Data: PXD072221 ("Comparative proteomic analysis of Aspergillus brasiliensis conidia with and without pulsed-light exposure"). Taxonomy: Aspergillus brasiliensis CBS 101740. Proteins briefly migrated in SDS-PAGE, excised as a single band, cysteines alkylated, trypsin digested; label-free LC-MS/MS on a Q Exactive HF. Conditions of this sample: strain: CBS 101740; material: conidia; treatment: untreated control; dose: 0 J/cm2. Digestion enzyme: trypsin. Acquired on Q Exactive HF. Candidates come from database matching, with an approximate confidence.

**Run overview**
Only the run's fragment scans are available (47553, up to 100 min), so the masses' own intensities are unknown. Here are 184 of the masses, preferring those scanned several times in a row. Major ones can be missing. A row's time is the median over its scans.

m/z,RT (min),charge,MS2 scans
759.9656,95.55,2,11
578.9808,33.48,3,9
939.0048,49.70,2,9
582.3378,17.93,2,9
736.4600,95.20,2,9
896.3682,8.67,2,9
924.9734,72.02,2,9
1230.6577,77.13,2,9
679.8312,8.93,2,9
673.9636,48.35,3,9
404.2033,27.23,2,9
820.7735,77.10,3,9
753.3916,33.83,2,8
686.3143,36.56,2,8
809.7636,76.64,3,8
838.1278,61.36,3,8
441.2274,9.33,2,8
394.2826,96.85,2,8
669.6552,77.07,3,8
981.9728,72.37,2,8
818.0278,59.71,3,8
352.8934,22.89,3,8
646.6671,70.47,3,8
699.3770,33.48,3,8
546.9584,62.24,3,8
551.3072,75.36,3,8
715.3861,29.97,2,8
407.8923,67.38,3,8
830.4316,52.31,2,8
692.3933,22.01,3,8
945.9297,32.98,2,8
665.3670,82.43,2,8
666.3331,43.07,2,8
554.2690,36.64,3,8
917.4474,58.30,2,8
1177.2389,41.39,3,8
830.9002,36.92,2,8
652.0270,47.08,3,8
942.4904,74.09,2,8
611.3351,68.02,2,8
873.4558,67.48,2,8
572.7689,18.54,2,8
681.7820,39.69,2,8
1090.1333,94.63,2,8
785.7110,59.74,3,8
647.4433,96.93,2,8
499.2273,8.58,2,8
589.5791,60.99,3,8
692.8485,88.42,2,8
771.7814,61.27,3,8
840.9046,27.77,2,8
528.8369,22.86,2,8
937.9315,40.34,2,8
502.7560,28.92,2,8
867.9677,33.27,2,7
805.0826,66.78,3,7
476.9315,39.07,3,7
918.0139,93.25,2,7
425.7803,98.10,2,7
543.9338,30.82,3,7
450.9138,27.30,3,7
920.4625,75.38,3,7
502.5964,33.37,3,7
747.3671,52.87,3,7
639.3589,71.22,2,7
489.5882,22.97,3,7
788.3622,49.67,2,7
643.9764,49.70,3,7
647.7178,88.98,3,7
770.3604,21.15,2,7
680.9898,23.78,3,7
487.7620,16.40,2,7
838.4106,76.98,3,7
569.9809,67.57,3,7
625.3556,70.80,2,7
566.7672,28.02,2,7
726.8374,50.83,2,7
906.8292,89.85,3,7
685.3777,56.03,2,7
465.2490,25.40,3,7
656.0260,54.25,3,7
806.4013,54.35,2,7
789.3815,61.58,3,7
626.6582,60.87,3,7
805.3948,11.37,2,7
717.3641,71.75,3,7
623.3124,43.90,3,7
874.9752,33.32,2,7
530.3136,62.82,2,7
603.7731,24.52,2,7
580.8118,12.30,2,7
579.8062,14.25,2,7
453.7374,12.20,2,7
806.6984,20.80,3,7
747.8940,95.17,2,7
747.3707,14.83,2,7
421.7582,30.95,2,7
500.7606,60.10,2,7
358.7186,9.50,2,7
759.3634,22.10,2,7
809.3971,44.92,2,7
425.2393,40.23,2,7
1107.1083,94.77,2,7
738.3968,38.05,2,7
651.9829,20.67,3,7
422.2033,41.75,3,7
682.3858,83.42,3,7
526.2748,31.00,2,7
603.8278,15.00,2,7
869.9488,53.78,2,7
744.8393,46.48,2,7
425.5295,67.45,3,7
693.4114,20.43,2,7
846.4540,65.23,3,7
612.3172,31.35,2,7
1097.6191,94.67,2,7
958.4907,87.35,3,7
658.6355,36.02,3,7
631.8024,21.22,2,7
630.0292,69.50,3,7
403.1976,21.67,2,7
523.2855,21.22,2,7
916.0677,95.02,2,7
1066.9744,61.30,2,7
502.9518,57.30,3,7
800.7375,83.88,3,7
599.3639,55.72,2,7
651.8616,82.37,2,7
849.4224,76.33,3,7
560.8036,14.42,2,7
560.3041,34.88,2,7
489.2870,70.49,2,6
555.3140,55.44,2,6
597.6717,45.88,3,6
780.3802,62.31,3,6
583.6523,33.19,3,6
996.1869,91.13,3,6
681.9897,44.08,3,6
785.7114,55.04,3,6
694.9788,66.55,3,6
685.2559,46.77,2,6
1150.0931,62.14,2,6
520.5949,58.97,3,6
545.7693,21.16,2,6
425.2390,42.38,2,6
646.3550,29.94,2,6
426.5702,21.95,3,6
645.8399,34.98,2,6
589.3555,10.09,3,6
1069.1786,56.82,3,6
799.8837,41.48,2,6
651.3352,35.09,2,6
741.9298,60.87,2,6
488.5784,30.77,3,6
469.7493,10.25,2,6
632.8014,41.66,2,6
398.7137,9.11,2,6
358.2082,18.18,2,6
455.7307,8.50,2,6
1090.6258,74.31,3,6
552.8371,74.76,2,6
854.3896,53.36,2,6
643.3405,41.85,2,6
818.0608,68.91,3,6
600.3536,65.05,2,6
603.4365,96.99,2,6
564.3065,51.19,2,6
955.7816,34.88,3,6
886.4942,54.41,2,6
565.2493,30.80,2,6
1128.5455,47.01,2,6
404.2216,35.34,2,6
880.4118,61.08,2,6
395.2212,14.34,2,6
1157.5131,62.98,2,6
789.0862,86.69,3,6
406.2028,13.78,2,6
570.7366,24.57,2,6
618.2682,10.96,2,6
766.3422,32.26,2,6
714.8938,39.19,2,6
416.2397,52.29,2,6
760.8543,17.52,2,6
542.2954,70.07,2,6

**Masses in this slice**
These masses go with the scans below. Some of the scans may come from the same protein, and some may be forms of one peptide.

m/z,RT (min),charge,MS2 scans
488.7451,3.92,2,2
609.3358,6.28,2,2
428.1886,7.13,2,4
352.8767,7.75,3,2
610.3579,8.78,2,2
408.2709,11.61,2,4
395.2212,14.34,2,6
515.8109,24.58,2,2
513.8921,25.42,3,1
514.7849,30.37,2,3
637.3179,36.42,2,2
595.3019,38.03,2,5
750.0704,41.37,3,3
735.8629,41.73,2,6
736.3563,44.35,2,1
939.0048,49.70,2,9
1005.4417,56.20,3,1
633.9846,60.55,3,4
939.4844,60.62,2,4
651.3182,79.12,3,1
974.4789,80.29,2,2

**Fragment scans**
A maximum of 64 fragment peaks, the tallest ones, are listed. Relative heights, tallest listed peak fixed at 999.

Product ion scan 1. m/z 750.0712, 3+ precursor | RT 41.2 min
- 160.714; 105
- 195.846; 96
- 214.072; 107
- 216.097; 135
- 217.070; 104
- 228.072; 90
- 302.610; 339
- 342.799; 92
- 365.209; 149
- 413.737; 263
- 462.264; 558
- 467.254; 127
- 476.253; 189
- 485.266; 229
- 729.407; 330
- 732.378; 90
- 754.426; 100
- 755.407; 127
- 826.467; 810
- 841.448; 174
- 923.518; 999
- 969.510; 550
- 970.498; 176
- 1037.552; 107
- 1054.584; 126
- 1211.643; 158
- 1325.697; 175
Best candidate: QSRLPTASQIENPPPPLSSTK
Estimated confidence: 90%
Other candidates: none found
From: Sphingolipid long chain base-responsive protein PIL1 (ASPBRDRAFT_673367, A0A1L9UMG1)
Peaks accounted for: y7 (729.407), y7++ (365.209), y8 (826.467), y8++ (413.737), y9 (923.518), y9++ (462.264), y10 (1037.552), b2 (216.097), b7 (754.426), b8 (841.448), b9 (969.510), b9++ (485.266), b11 (1211.643), b12 (1325.697), b9-H2O++ (476.253)

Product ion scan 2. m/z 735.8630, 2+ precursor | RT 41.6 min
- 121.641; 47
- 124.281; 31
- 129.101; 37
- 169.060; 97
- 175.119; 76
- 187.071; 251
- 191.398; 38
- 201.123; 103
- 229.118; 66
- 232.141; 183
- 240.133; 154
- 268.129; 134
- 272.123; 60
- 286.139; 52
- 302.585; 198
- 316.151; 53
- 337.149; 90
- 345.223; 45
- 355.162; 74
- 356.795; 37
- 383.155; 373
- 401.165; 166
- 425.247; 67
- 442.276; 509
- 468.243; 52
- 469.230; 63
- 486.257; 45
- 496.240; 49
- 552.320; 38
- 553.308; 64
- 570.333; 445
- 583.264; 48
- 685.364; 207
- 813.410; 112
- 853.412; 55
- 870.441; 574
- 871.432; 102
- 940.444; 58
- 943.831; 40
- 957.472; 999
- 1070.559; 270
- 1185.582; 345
Best candidate: EGVDLSGQDQPLGR
Estimated confidence: 99%
Other candidates: none found
From: Sphingolipid long chain base-responsive protein PIL1 (ASPBRDRAFT_673367, A0A1L9UMG1)
Peaks accounted for: y1 (175.119), y2 (232.141), y3 (345.223), y4 (442.276), y5 (570.333), y6 (685.364), y7 (813.410), y8 (870.441), y9 (957.472), y10 (1070.559), y11 (1185.582), b2 (187.071), b3 (286.139), b4 (401.165), y4-NH3 (425.247), y5-NH3 (553.308), y8-NH3 (853.412), y9-NH3 (940.444), b2-H2O (169.060), b3-H2O (268.129), b4-H2O (383.155), b5-H2O (496.240), b6-H2O (583.264), internal-LS (201.123), internal-DL (229.118), internal-GVD (272.123), internal-DLS (316.151)

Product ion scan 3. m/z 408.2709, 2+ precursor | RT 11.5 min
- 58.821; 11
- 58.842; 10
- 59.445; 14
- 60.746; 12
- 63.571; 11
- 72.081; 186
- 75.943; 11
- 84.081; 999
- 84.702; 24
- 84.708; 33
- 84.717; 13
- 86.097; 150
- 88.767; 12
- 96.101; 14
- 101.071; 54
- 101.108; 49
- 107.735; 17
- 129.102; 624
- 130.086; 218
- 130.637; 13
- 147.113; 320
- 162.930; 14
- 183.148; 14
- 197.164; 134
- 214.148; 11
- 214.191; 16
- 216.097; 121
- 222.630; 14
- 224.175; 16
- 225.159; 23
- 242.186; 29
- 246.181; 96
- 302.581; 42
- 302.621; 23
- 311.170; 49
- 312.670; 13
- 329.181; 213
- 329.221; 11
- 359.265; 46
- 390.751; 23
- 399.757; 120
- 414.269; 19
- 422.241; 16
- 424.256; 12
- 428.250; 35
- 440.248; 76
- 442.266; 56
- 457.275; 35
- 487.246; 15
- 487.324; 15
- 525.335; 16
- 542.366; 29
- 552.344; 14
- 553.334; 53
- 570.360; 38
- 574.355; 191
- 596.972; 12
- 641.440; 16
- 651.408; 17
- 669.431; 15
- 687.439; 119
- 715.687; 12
Best candidate: KLSQLVK
Estimated confidence: 99%
Other candidates: none found
From: Sphingolipid long chain base-responsive protein PIL1 (ASPBRDRAFT_673367, A0A1L9UMG1)
Peaks accounted for: y1 (147.113), y2 (246.181), y3 (359.265), y4 (487.324), y5 (574.355), y6 (687.439), b2 (242.186), b3 (329.221), b4 (457.275), b5 (570.360), b6 (669.431), y1-H2O (129.102), y1-NH3 (130.086), b2-H2O (224.175), b2-NH3 (225.159), b4-NH3 (440.248), b5-NH3 (553.334), a1 (101.108), a2 (214.191), a5 (542.366), precursor-NH3++ (399.757), internal-LSQ-H2O (311.170), internal-LSQ (329.181), internal-SQLV (428.250), internal-LSQL (442.266), imm. V (72.081), imm. K-NH3 (84.081), imm. L/I (86.097), imm. Q (101.071)

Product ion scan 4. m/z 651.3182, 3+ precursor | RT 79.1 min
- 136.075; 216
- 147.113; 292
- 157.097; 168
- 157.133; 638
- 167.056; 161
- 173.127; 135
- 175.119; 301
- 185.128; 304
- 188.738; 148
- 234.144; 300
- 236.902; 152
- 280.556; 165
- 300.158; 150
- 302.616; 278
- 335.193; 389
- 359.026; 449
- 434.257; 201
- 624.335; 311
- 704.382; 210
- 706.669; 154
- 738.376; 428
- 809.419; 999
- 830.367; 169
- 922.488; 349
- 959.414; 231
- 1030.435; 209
Best candidate: AIIQDC(+57.02)EEALANW(+3.99)VTSK
Estimated confidence: 90%
Other candidates: none found
From: Sphingolipid long chain base-responsive protein PIL1 (ASPBRDRAFT_673367, A0A1L9UMG1)
Peaks accounted for: y1 (147.113), y2 (234.144), y3 (335.193), y4 (434.257), y5 (624.335), y6 (738.376), y7 (809.419), y8 (922.488), b2 (185.128), b7 (830.367), b8 (959.414), a2 (157.133)

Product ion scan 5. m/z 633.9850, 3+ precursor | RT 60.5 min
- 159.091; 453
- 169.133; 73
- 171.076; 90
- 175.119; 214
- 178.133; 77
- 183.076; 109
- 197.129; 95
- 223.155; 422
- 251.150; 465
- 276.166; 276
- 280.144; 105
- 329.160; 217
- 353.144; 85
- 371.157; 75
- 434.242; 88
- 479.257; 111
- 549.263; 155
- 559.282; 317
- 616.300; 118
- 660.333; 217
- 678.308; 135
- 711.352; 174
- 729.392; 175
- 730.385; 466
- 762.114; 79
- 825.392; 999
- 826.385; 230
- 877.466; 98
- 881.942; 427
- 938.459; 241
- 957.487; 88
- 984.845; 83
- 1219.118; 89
Best candidate: HLLDLVDDTPVTPGETR plus a sodium ion in place of a proton (+21.982 Da), site not determined
Estimated confidence: 90%
Other candidates: none found
From: Sphingolipid long chain base-responsive protein PIL1 (ASPBRDRAFT_673367, A0A1L9UMG1)
Peaks accounted for: y1 (175.119), y2 (276.166), y5 (559.282), y5++ (280.144), y6 (660.333), y9 (957.487), y13++ (711.352), y15++ (825.392), y16++ (881.942), b2 (251.150), b4 (479.257), a2 (223.155), internal-PV-CO (169.133), internal-PV (197.129)

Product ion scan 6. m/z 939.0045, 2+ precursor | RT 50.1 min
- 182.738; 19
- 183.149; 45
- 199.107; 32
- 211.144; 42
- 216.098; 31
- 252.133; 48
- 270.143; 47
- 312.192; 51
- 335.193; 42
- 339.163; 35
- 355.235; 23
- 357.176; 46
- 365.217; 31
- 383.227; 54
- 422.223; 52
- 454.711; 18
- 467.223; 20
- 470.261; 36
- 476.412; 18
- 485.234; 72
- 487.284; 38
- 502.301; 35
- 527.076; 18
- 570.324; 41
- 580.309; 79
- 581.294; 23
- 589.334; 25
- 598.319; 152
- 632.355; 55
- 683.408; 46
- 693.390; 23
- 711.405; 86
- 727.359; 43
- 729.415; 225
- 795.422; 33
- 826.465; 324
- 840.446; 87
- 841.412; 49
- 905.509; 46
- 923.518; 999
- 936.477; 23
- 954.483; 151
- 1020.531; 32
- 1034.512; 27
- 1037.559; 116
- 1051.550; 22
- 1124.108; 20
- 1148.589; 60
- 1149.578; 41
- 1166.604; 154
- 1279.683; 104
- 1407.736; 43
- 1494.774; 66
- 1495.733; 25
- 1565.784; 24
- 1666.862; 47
Against scan 1, this peptide measures about 371.20 Da lighter. Recurring here: that scan's y7, y8, y9 and y10. Moved by the same mass: that scan's b7 to 383.227 (b4 here), b8 to 470.261 (b5 here), b9 to 598.319 (b6 here), b11 to 840.446 (b8 here), b12 to 954.483 (b9 here).
Best candidate: LPTASQIENPPPPLSSTK
Estimated confidence: 98%
Other candidates: none found
From: Sphingolipid long chain base-responsive protein PIL1 (ASPBRDRAFT_673367, A0A1L9UMG1)
Peaks accounted for: y3 (335.193), y4 (422.223), y6 (632.355), y7 (729.415), y8 (826.465), y9 (923.518), y10 (1037.559), y11 (1166.604), y12 (1279.683), y13 (1407.736), y14 (1494.774), y16 (1666.862), b2 (211.144), b3 (312.192), b4 (383.227), b5 (470.261), b6 (598.319), b7 (711.405), b8 (840.446), b9 (954.483), b10 (1051.550), b11 (1148.589), y9-H2O (905.509), y10-NH3 (1020.531), y11-NH3 (1149.578), b4-H2O (365.217), b6-H2O (580.309), b6-NH3 (581.294), b7-H2O (693.390), b9-H2O (936.477), b10-NH3 (1034.512), a2 (183.149), a4 (355.235), a6 (570.324), a7 (683.408), internal-PT (199.107), internal-SQ (216.098), internal-PTA-H2O (252.133), internal-PTA (270.143), internal-IEN-H2O (339.163), internal-IEN (357.176), internal-QIEN (485.234), internal-PPPPL (502.301), internal-PPPPLS (589.334)

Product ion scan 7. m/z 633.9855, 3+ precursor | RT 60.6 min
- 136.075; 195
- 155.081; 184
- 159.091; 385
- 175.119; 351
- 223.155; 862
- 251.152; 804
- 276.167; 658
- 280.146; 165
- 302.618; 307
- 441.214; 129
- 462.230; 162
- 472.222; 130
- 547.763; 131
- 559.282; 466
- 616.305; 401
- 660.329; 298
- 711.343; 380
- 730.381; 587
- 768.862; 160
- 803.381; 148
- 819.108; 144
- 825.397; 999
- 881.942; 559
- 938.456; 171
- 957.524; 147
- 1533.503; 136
The same precursor as scan 5 and at about the same time. A modification may sit on another residue here, which would move the fragments between the two sites. Recurring here: that scan's y1, y2, y5, y5++, y6, y13++, y15++ and y16++.
Best candidate: HLLDLVDDTPVTPGETR with a sodium ion in place of a proton (+21.982 Da) (unlocalised)
Estimated confidence: 90%
Other candidates: none found
From: Sphingolipid long chain base-responsive protein PIL1 (ASPBRDRAFT_673367, A0A1L9UMG1)
Peaks accounted for: y1 (175.119), y2 (276.167), y4 (462.230), y5 (559.282), y5++ (280.146), y6 (660.329), y10++ (547.763), y13++ (711.343), y14++ (768.862), y15++ (825.397), y16++ (881.942), b2 (251.152), b8++ (472.222), a2 (223.155), internal-PG (155.081)

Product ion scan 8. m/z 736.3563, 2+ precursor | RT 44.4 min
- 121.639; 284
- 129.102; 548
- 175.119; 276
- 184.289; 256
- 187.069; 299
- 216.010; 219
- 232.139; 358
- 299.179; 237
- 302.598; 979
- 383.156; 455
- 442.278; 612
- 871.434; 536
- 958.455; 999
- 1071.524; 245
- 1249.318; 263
Relative to scan 2, this peptide measures about 0.99 Da heavier. Recurring here: that scan's b2, y1, y2 and y4. Moved by the same mass: scan 2's y8 to 871.434, y9 to 958.455, y10 to 1071.524.
Best candidate: EGVDLSGQDQ(+0.98)PLGR
Estimated confidence: 60%
Other candidates: EGVDLSGQ(+0.98)DQPLGR [35%]
The site of the modification is ambiguous.
From: Sphingolipid long chain base-responsive protein PIL1 (ASPBRDRAFT_673367, A0A1L9UMG1)
Peaks accounted for (best match): y1 (175.119), y2 (232.139), y4 (442.278), y8 (871.434), y9 (958.455), y10 (1071.524), b2 (187.069), b4-H2O (383.156)

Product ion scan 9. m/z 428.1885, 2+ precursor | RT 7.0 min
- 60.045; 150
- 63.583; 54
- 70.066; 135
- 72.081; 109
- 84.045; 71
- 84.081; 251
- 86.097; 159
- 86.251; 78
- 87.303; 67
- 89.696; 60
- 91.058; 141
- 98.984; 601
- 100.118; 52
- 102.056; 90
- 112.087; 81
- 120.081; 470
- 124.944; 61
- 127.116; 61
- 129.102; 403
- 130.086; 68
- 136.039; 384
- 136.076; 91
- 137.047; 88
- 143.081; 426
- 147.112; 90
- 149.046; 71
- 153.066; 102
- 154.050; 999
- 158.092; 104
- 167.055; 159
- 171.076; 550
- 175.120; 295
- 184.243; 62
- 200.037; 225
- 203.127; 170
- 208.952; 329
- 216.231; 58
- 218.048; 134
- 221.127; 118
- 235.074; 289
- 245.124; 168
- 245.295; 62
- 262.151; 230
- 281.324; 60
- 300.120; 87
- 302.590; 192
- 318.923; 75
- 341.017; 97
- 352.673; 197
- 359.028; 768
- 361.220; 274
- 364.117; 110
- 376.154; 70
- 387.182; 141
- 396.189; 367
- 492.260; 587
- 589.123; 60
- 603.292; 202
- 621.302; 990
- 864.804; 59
Best candidate: SM(+15.99)EMVSR
Estimated confidence: 99%
Other candidates: none found
From: Sphingolipid long chain base-responsive protein PIL1 (ASPBRDRAFT_673367, A0A1L9UMG1)
Peaks accounted for: y1 (175.120), y2 (262.151), y3 (361.220), y4 (492.260), y5 (621.302), b2 (235.074), b3 (364.117), y1-NH3 (158.092), y2-NH3 (245.124), y5-H2O (603.292), b2-CH4SO (171.076), b3-CH4SO (300.120), a1 (60.045), precursor-CH4SO++ (396.189), imm. V (72.081), imm. E-H2O (84.045), imm. E (102.056), imm. R-NH3 (112.087)

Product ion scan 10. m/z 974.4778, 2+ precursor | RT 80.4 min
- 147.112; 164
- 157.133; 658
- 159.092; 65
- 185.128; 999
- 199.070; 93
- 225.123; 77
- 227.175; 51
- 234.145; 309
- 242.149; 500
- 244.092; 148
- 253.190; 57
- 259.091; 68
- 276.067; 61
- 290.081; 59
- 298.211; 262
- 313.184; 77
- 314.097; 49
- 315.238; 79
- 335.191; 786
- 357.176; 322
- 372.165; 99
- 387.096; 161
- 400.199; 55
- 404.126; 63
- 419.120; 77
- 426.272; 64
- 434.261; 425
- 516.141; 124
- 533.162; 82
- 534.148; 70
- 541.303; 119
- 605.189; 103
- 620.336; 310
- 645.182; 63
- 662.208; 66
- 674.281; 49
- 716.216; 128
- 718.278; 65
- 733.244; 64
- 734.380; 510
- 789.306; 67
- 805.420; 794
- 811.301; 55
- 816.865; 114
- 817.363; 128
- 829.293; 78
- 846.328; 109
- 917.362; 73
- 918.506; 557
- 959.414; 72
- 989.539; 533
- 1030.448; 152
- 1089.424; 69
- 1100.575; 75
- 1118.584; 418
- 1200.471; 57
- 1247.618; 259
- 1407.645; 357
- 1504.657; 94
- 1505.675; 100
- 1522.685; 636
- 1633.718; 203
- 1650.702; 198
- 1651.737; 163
Against scan 4, this peptide measures about 3.99 Da lighter. Recurring here: scan 4's b2, b8, y1, y2, y3 and y4. Shifted by that mass: that scan's y5 to 620.336, y6 to 734.380, y7 to 805.420, y8 to 918.506.
Best candidate: AIIQDC(+57.02)EEALANWVTSK
Estimated confidence: 99%
Other candidates: none found
From: Sphingolipid long chain base-responsive protein PIL1 (ASPBRDRAFT_673367, A0A1L9UMG1)
Peaks accounted for: y1 (147.112), y2 (234.145), y3 (335.191), y4 (434.261), y5 (620.336), y6 (734.380), y7 (805.420), y8 (918.506), y9 (989.539), y10 (1118.584), y11 (1247.618), y12 (1407.645), y13 (1522.685), b2 (185.128), b3 (298.211), b4 (426.272), b5 (541.303), b8 (959.414), b9 (1030.448), y10-H2O (1100.575), y13-H2O (1504.657), y14-NH3 (1633.718), y14-H2O++ (816.865), y14-NH3++ (817.363), a2 (157.133), internal-II (227.175), internal-IQ (242.149), internal-QD (244.092), internal-EE (259.091), internal-DC(+57.02) (276.067), internal-C(+57.02)E (290.081), internal-IQD (357.176), internal-ANW (372.165), internal-NWV (400.199), internal-QDC(+57.02) (404.126), internal-C(+57.02)EE (419.120), internal-QDC(+57.02)E (533.162), internal-DC(+57.02)EE (534.148), imm. W (159.092)

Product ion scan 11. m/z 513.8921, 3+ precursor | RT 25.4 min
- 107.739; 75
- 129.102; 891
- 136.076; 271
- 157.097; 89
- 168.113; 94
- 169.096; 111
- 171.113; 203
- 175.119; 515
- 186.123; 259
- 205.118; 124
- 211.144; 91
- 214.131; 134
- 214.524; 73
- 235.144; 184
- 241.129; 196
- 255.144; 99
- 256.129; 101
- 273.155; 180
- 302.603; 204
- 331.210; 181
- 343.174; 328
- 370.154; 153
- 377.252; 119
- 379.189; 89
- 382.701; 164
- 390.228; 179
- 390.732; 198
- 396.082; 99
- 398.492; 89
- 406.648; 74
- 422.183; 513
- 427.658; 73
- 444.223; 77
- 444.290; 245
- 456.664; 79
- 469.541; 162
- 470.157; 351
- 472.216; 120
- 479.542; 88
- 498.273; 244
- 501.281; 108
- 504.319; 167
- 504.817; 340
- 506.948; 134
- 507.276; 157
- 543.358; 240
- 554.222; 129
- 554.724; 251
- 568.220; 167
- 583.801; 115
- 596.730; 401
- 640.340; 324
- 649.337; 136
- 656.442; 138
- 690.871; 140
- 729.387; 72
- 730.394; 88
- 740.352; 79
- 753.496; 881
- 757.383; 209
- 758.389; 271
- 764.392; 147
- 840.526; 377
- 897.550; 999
Best candidate: GREEEREPVTVSV with an iron(III) ion in place of three protons (+52.911 Da); the site is not settled
Estimated confidence: 40%
Other candidates: none found
From: Sphingolipid long chain base-responsive protein PIL1 (ASPBRDRAFT_673367, A0A1L9UMG1), if the peptide is right
Peaks accounted for: y2 (205.118), b2 (214.131), b3 (343.174), b4 (472.216), b6++ (379.189), b7++ (470.157), b9++ (568.220), a4 (444.223)

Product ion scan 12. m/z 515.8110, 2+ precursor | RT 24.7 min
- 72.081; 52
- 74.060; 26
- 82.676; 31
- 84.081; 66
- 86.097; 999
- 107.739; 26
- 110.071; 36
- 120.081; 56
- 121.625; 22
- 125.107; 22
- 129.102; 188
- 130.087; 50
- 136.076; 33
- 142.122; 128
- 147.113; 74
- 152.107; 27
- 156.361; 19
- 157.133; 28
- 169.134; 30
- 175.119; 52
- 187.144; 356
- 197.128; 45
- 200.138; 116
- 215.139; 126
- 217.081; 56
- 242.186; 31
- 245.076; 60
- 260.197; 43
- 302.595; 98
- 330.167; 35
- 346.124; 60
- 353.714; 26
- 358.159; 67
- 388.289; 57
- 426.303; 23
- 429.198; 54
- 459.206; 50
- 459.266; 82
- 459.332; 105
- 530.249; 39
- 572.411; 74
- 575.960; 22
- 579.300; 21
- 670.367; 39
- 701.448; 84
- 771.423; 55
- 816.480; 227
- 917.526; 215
Best candidate: ITDEIAKLK
Estimated confidence: 99%
Other candidates: none found
From: Sphingolipid long chain base-responsive protein PIL1 (ASPBRDRAFT_673367, A0A1L9UMG1)
Peaks accounted for: y1 (147.113), y2 (260.197), y3 (388.289), y4 (459.332), y5 (572.411), y6 (701.448), y7 (816.480), y8 (917.526), y8++ (459.266), b2 (215.139), b3 (330.167), b4 (459.206), b7 (771.423), y1-H2O (129.102), y1-NH3 (130.087), y2-H2O (242.186), b2-H2O (197.128), a2 (187.144), internal-AK (200.138), internal-TD (217.081), internal-DE (245.076), internal-TDE (346.124), internal-DEI (358.159), internal-IAKL (426.303), internal-DEIA (429.198), imm. T (74.060), imm. K-NH3 (84.081), imm. L/I (86.097)

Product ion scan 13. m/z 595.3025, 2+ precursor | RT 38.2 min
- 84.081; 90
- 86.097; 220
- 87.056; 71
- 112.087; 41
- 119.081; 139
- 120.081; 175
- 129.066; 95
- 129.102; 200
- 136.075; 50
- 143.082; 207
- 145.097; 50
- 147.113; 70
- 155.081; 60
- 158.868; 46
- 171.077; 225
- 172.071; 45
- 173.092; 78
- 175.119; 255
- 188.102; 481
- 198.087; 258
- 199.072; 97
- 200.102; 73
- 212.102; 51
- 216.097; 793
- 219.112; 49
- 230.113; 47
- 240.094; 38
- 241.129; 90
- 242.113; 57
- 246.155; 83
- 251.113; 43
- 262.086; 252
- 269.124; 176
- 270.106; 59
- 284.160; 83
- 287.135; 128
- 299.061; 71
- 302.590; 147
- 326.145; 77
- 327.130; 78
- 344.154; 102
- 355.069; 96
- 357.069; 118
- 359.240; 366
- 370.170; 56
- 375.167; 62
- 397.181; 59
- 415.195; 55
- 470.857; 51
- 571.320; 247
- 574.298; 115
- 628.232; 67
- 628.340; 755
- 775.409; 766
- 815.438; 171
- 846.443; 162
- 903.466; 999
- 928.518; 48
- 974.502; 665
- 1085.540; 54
Best candidate: NTAGAFGPDLAR
Estimated confidence: 99%
Other candidates: none found
From: Sphingolipid long chain base-responsive protein PIL1 (ASPBRDRAFT_673367, A0A1L9UMG1)
Peaks accounted for: y1 (175.119), y2 (246.155), y3 (359.240), y5 (571.320), y6 (628.340), y7 (775.409), y8 (846.443), y9 (903.466), y10 (974.502), b2 (216.097), b3 (287.135), b4 (344.154), b5 (415.195), b2-H2O (198.087), b2-NH3 (199.072), b3-H2O (269.124), b3-NH3 (270.106), b4-H2O (326.145), b4-NH3 (327.130), b5-H2O (397.181), a1 (87.056), a2 (188.102), internal-AG (129.066), internal-TA-CO (145.097), internal-GP (155.081), internal-TA (173.092), internal-AGA (200.102), internal-TAG-H2O (212.102), internal-AF (219.112), internal-TAG (230.113), imm. L/I (86.097), imm. R-NH3 (112.087), imm. F (120.081)

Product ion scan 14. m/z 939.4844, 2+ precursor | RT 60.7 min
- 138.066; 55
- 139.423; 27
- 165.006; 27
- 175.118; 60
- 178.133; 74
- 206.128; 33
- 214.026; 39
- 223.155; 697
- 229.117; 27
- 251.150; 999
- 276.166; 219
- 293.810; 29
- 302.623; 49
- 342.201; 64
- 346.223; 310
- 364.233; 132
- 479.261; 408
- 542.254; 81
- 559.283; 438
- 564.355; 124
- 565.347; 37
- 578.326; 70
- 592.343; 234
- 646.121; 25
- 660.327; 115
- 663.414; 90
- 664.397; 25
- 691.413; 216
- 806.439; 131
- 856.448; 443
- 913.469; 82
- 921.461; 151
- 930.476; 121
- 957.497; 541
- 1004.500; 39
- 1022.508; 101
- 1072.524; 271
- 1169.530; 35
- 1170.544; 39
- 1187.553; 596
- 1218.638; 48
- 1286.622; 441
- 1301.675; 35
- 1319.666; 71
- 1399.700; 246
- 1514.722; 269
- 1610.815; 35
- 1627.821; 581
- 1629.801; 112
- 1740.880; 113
Against scan 5, this peptide measures about 21.98 Da lighter. The peaks in common include that scan's b2, b4, y1, y2, y5, y6 and y9.
Best candidate: HLLDLVDDTPVTPGETR
Estimated confidence: 99%
Other candidates: none found
From: Sphingolipid long chain base-responsive protein PIL1 (ASPBRDRAFT_673367, A0A1L9UMG1)
Peaks accounted for: y1 (175.118), y2 (276.166), y5 (559.283), y6 (660.327), y8 (856.448), y9 (957.497), y10 (1072.524), y11 (1187.553), y12 (1286.622), y13 (1399.700), y14 (1514.722), y15 (1627.821), y16 (1740.880), b2 (251.150), b3 (364.233), b4 (479.261), b5 (592.343), b6 (691.413), b7 (806.439), b8 (921.461), b9 (1022.508), b11 (1218.638), b12 (1319.666), y5-NH3 (542.254), y11-H2O (1169.530), b3-H2O (346.223), b9-H2O (1004.500), b12-H2O (1301.675), a2 (223.155), a6 (663.414), precursor-H2O++ (930.476), internal-LD (229.117), internal-LLD (342.201)

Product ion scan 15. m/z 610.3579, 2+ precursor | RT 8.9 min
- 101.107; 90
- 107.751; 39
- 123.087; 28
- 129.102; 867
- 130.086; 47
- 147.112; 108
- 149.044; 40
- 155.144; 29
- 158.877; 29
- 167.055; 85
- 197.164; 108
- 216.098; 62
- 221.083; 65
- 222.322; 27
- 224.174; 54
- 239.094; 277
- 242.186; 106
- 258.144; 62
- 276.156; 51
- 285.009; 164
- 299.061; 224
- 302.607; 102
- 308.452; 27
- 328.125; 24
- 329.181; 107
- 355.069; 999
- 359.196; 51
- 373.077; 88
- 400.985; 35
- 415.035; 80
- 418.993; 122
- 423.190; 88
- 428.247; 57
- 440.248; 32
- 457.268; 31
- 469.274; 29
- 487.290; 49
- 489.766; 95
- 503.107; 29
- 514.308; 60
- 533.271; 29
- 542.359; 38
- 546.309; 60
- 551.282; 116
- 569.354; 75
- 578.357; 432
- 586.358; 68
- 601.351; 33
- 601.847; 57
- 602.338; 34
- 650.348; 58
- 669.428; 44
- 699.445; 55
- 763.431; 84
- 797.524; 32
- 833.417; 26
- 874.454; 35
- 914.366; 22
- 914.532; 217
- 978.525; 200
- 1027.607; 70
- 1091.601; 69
Against scan 3, the neutral mass is about 404.17 Da heavier. Shared peaks include scan 3's b2, b6 and y1. Moved by the same mass: that scan's y2 to 650.348 (y5 here), y3 to 763.431 (y6 here), y5 to 978.525 (y8 here), y6 to 1091.601 (y9 here).
Best candidate: KLSQLVKM(+15.99)EK
Estimated confidence: 99%
Other candidates: none found
From: Sphingolipid long chain base-responsive protein PIL1 (ASPBRDRAFT_673367, A0A1L9UMG1)
Peaks accounted for: y1 (147.112), y2 (276.156), y3 (423.190), y4 (551.282), y5 (650.348), y6 (763.431), y8 (978.525), y8++ (489.766), y9 (1091.601), y9++ (546.309), b2 (242.186), b6 (669.428), b7 (797.524), y1-H2O (129.102), y1-NH3 (130.086), y2-H2O (258.144), y4-H2O (533.271), y8-CH4SO (914.532), y9-CH4SO (1027.607), y9-CH4SO++ (514.308), b2-H2O (224.174), b4-NH3 (440.248), a1 (101.107), precursor-CH4SO++ (578.357), precursor-H2O++ (601.351), precursor-NH3++ (601.847), internal-LSQ (329.181), internal-SQLV (428.247)

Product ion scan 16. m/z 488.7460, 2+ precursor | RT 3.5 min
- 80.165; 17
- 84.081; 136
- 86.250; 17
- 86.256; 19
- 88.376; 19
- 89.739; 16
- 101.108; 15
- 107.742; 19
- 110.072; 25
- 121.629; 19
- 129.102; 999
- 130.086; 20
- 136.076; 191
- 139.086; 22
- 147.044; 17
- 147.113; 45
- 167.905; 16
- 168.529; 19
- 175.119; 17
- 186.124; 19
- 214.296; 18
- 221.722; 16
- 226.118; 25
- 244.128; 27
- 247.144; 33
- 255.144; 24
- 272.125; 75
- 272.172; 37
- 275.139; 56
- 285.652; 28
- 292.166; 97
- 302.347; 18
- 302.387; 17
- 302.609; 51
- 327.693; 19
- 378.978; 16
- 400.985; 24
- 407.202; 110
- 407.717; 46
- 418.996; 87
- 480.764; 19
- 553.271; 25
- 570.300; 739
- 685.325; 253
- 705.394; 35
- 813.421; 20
Best candidate: YKDPNSPR
Estimated confidence: 99%
Other candidates: none found
From: Sphingolipid long chain base-responsive protein PIL1 (ASPBRDRAFT_673367, A0A1L9UMG1)
Peaks accounted for: y1 (175.119), y2 (272.172), y5 (570.300), y5++ (285.652), y6 (685.325), y7 (813.421), b2 (292.166), y2-NH3 (255.144), y5-NH3 (553.271), b2-NH3 (275.139), internal-KD (244.128), imm. K-NH3 (84.081), imm. K (101.108), imm. Y (136.076)

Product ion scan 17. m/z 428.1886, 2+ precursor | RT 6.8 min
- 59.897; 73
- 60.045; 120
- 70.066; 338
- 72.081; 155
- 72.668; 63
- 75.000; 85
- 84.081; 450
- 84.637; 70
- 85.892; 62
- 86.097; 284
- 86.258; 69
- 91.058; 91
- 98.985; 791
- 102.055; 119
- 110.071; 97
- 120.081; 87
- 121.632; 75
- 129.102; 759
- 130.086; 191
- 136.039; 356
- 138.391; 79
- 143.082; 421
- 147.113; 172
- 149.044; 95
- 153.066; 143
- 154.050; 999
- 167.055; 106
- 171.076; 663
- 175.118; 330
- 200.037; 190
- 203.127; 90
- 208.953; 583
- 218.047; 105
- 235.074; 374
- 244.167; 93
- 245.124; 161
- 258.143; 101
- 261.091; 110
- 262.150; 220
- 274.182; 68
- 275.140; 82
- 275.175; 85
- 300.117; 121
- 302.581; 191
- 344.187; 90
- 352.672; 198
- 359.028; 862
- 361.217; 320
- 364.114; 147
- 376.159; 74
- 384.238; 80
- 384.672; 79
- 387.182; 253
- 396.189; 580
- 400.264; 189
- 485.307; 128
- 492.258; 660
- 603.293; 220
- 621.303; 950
The same precursor as scan 9 and at about the same time. Recurring here: scan 9's b2, b3, y1, y2, y3, y4 and y5.
Best candidate: SM(+15.99)EMVSR
Estimated confidence: 99%
Other candidates: none found
From: Sphingolipid long chain base-responsive protein PIL1 (ASPBRDRAFT_673367, A0A1L9UMG1)
Peaks accounted for: y1 (175.118), y2 (262.150), y3 (361.217), y4 (492.258), y5 (621.303), y6++ (384.672), b2 (235.074), b3 (364.114), y2-NH3 (245.124), y3-NH3 (344.187), y5-H2O (603.293), y6-CH4SO++ (352.672), y6-NH3++ (376.159), b2-CH4SO (171.076), b3-CH4SO (300.117), a1 (60.045), precursor-CH4SO++ (396.189), imm. V (72.081), imm. E (102.055)

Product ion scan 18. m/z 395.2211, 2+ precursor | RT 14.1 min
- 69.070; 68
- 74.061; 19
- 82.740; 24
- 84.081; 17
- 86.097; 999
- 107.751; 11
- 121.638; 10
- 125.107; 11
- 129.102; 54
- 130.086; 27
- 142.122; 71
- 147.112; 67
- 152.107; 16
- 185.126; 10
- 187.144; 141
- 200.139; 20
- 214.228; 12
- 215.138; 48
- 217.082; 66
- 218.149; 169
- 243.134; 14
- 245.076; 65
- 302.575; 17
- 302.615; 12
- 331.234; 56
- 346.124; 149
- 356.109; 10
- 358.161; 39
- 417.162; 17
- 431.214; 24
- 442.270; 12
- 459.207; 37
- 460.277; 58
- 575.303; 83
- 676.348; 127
Against scan 12, this peptide measures about 241.18 Da lighter. Shared peaks include scan 12's b2, b4 and y1. Moved by the same mass: that scan's y4 to 218.149 (y2 here), y5 to 331.234 (y3 here), y6 to 460.277 (y4 here), y7 to 575.303 (y5 here), y8 to 676.348 (y6 here).
Best candidate: ITDEIAK
Estimated confidence: 99%
Other candidates: none found
From: Sphingolipid long chain base-responsive protein PIL1 (ASPBRDRAFT_673367, A0A1L9UMG1)
Peaks accounted for: y1 (147.112), y2 (218.149), y3 (331.234), y4 (460.277), y5 (575.303), y6 (676.348), b2 (215.138), b4 (459.207), y1-H2O (129.102), y1-NH3 (130.086), y2-H2O (200.139), y4-H2O (442.270), a2 (187.144), a4 (431.214), internal-IA (185.126), internal-TD (217.082), internal-EI (243.134), internal-DE (245.076), internal-TDE (346.124), internal-DEI (358.161), imm. T (74.061), imm. K-NH3 (84.081), imm. L/I (86.097)

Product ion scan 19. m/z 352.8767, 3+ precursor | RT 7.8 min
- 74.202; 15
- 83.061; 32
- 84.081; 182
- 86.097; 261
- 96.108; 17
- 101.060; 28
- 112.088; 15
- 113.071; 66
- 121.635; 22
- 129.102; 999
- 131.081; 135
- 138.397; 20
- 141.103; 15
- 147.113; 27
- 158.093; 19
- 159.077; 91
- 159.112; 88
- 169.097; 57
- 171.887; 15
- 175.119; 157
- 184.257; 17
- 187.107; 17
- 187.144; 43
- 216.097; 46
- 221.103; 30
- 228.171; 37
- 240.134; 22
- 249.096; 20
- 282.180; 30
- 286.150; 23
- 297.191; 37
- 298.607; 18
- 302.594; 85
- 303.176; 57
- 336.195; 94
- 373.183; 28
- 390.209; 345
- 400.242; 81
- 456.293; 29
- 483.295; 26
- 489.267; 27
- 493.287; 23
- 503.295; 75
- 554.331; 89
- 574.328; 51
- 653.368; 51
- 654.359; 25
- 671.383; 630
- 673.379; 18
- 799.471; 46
Best candidate: ASVKPALSQR
Estimated confidence: 99%
Other candidates: none found
From: Sphingolipid long chain base-responsive protein PIL1 (ASPBRDRAFT_673367, A0A1L9UMG1)
Peaks accounted for: y1 (175.119), y2 (303.176), y3 (390.209), y4 (503.295), y5 (574.328), y6 (671.383), y6++ (336.195), y7 (799.471), y7++ (400.242), y9++ (493.287), b2 (159.077), b5 (483.295), b6 (554.331), y1-NH3 (158.093), y2-NH3 (286.150), y3-NH3 (373.183), y6-H2O (653.368), y6-NH3 (654.359), b3-H2O (240.134), a2 (131.081), internal-PA-CO (141.103), internal-SV-CO (159.112), internal-PA (169.097), internal-SV (187.107), internal-SQ (216.097), internal-VK (228.171), internal-PAL (282.180), internal-KPA (297.191), imm. K-NH3 (84.081), imm. L/I (86.097), imm. R-NH3 (112.088)

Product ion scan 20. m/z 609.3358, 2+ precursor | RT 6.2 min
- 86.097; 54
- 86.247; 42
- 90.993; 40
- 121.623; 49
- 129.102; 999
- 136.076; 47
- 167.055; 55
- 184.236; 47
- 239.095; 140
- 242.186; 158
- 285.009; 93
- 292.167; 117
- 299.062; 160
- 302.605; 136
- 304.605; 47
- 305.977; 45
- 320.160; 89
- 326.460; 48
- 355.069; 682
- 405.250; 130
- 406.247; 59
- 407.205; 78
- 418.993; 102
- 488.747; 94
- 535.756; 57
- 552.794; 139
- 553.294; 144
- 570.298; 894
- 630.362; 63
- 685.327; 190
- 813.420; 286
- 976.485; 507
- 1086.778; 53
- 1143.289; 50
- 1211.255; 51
Against scan 16, the neutral mass is about 241.18 Da heavier. The peaks in common include that scan's y5, y6 and y7.
Best candidate: LKYKDPNSPR
Estimated confidence: 99%
Other candidates: none found
From: Sphingolipid long chain base-responsive protein PIL1 (ASPBRDRAFT_673367, A0A1L9UMG1)
Peaks accounted for: y5 (570.298), y6 (685.327), y7 (813.420), y8 (976.485), y8++ (488.747), y9++ (552.794), b2 (242.186), b3 (405.250), b5-H2O (630.362), internal-KY (292.167), imm. L/I (86.097), imm. Y (136.076), y9++ isotope (553.294)

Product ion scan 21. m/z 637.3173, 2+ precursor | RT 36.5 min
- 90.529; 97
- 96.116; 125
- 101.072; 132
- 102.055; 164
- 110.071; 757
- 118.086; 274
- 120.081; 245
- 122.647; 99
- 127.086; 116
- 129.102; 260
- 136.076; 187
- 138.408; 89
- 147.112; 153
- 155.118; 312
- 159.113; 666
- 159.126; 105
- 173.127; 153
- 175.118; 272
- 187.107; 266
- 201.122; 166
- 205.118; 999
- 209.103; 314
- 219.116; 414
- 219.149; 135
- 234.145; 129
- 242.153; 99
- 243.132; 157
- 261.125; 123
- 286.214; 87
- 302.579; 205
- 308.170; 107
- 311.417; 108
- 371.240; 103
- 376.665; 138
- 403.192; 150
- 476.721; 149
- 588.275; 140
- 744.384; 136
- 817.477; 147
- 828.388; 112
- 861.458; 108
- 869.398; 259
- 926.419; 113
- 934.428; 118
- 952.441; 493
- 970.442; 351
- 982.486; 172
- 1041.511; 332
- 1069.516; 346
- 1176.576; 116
Best candidate: EEEREPVTVSV
Estimated confidence: 90%
Other candidates: none found
From: Sphingolipid long chain base-responsive protein PIL1 (ASPBRDRAFT_673367, A0A1L9UMG1)
Peaks accounted for: y1 (118.086), y2 (205.118), b7 (869.398), b8 (970.442), b9 (1069.516), y2-H2O (187.107), b6-H2O++ (376.665), b8-H2O (952.441), b8-H2O++ (476.721), a1 (102.055)

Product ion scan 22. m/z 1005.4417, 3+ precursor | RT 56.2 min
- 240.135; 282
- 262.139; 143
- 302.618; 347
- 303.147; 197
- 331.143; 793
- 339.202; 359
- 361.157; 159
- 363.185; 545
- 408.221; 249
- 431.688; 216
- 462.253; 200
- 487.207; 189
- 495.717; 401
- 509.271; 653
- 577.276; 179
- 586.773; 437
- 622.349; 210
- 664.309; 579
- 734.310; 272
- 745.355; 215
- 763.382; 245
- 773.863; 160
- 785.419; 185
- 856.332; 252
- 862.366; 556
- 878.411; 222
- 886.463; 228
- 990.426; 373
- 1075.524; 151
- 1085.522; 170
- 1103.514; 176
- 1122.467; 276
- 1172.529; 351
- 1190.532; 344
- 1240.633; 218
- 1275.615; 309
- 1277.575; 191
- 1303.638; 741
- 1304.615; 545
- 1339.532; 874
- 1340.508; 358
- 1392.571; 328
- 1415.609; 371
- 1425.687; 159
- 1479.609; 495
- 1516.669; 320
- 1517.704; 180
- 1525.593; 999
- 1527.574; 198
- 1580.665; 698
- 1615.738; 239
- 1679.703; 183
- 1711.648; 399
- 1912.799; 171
Best candidate: ERM(+15.99)ETAQQLSIWGEGC(+57.02)DEDVSDVTDK
Estimated confidence: 99%
Other candidates: none found
From: Sphingolipid long chain base-responsive protein PIL1 (ASPBRDRAFT_673367, A0A1L9UMG1)
Peaks accounted for: y2 (262.139), y3 (363.185), y4 (462.253), y5 (577.276), y6 (664.309), y7 (763.382), y8 (878.411), y10 (1122.467), y12 (1339.532), y14 (1525.593), y15 (1711.648), y15++ (856.332), b6 (734.310), b7 (862.366), b7++ (431.688), b8 (990.426), b8++ (495.717), b9 (1103.514), b10 (1190.532), b11 (1303.638), b12++ (745.355), b13++ (773.863), b8-NH3++ (487.207), b9-H2O (1085.522), b10-H2O (1172.529), b10-H2O++ (586.773)

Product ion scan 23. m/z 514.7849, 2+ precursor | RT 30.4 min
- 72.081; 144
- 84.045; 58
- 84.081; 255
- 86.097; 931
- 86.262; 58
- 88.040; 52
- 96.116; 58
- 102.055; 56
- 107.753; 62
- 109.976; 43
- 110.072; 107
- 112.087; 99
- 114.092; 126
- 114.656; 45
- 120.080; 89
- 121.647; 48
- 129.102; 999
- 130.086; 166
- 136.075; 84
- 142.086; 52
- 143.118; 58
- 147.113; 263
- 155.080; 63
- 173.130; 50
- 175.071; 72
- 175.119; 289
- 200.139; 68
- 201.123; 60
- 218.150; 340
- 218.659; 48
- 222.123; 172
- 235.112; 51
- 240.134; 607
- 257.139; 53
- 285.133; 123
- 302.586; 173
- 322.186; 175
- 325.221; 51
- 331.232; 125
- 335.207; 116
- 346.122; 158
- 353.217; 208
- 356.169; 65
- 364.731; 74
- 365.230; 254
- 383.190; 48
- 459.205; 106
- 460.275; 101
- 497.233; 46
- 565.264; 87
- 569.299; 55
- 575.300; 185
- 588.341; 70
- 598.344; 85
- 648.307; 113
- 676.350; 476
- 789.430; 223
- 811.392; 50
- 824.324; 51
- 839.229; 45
Compared with scan 18, this peptide measures about 239.13 Da heavier. Recurring here: scan 18's y1, y2, y3, y4, y5 and y6.
Best candidate: (-17.03)-QKITDEIAK
Estimated confidence: 99%
Other candidates: none found
From: Sphingolipid long chain base-responsive protein PIL1 (ASPBRDRAFT_673367, A0A1L9UMG1)
Peaks accounted for: y1 (147.113), y2 (218.150), y3 (331.232), y4 (460.275), y5 (575.300), y6 (676.350), y7 (789.430), b2 (240.134), b3 (353.217), y1-H2O (129.102), y1-NH3 (130.086), y2-H2O (200.139), y2-NH3 (201.123), b2-H2O (222.123), b3-H2O (335.207), a1 (84.045), a3 (325.221), internal-TDE (346.122), internal-ITDE (459.205), imm. K-NH3 (84.081), imm. L/I (86.097), imm. D (88.040), imm. E (102.055)

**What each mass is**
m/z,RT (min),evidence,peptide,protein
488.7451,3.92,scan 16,YKDPNSPR,Sphingolipid long chain base-responsive protein PIL1 (A0A1L9UMG1)
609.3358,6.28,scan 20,LKYKDPNSPR,Sphingolipid long chain base-responsive protein PIL1 (A0A1L9UMG1)
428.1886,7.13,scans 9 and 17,SM(+15.99)EMVSR,Sphingolipid long chain base-responsive protein PIL1 (A0A1L9UMG1)
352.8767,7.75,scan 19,ASVKPALSQR,Sphingolipid long chain base-responsive protein PIL1 (A0A1L9UMG1)
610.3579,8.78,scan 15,KLSQLVKM(+15.99)EK,Sphingolipid long chain base-responsive protein PIL1 (A0A1L9UMG1)
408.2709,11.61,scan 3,KLSQLVK,Sphingolipid long chain base-responsive protein PIL1 (A0A1L9UMG1)
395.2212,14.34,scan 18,ITDEIAK,Sphingolipid long chain base-responsive protein PIL1 (A0A1L9UMG1)
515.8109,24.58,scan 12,ITDEIAKLK,Sphingolipid long chain base-responsive protein PIL1 (A0A1L9UMG1)
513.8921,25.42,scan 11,"GREEEREPVTVSV, carrying an iron(III) ion in place of three protons (+52.911 Da) at an undetermined site (only a guess)","Sphingolipid long chain base-responsive protein PIL1 (A0A1L9UMG1), if the peptide is right"
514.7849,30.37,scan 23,(-17.03)-QKITDEIAK,Sphingolipid long chain base-responsive protein PIL1 (A0A1L9UMG1)
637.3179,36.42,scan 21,EEEREPVTVSV,Sphingolipid long chain base-responsive protein PIL1 (A0A1L9UMG1)
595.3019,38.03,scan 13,NTAGAFGPDLAR,Sphingolipid long chain base-responsive protein PIL1 (A0A1L9UMG1)
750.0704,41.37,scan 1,QSRLPTASQIENPPPPLSSTK,Sphingolipid long chain base-responsive protein PIL1 (A0A1L9UMG1)
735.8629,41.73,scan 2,EGVDLSGQDQPLGR,Sphingolipid long chain base-responsive protein PIL1 (A0A1L9UMG1)
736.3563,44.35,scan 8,EGVDLSGQDQ(+0.98)PLGR (site uncertain),Sphingolipid long chain base-responsive protein PIL1 (A0A1L9UMG1)
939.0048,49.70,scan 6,LPTASQIENPPPPLSSTK,Sphingolipid long chain base-responsive protein PIL1 (A0A1L9UMG1)
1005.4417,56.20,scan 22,ERM(+15.99)ETAQQLSIWGEGC(+57.02)DEDVSDVTDK,Sphingolipid long chain base-responsive protein PIL1 (A0A1L9UMG1)
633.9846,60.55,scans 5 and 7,HLLDLVDDTPVTPGETR + a sodium ion in place of a proton (+21.982 Da) (site open),Sphingolipid long chain base-responsive protein PIL1 (A0A1L9UMG1)
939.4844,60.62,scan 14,HLLDLVDDTPVTPGETR,Sphingolipid long chain base-responsive protein PIL1 (A0A1L9UMG1)
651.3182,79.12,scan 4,AIIQDC(+57.02)EEALANW(+3.99)VTSK,Sphingolipid long chain base-responsive protein PIL1 (A0A1L9UMG1)
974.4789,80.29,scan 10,AIIQDC(+57.02)EEALANWVTSK,Sphingolipid long chain base-responsive protein PIL1 (A0A1L9UMG1)

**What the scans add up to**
- Scans 1, 2, 3, 4, 5, 6, 7, 8, 9, 10, 12, 13, 14, 15, 16, 17, 18, 19, 20, 21, 22 and 23: 17 peptides of Sphingolipid long chain base-responsive protein PIL1 (ASPBRDRAFT_673367, A0A1L9UMG1). These scans cover residues 9-29, 46-67, 72-104, 148-166, 223-239, 250-276, 292-305 and 339-349 of its 349 residues. Scan 11 may belong here too.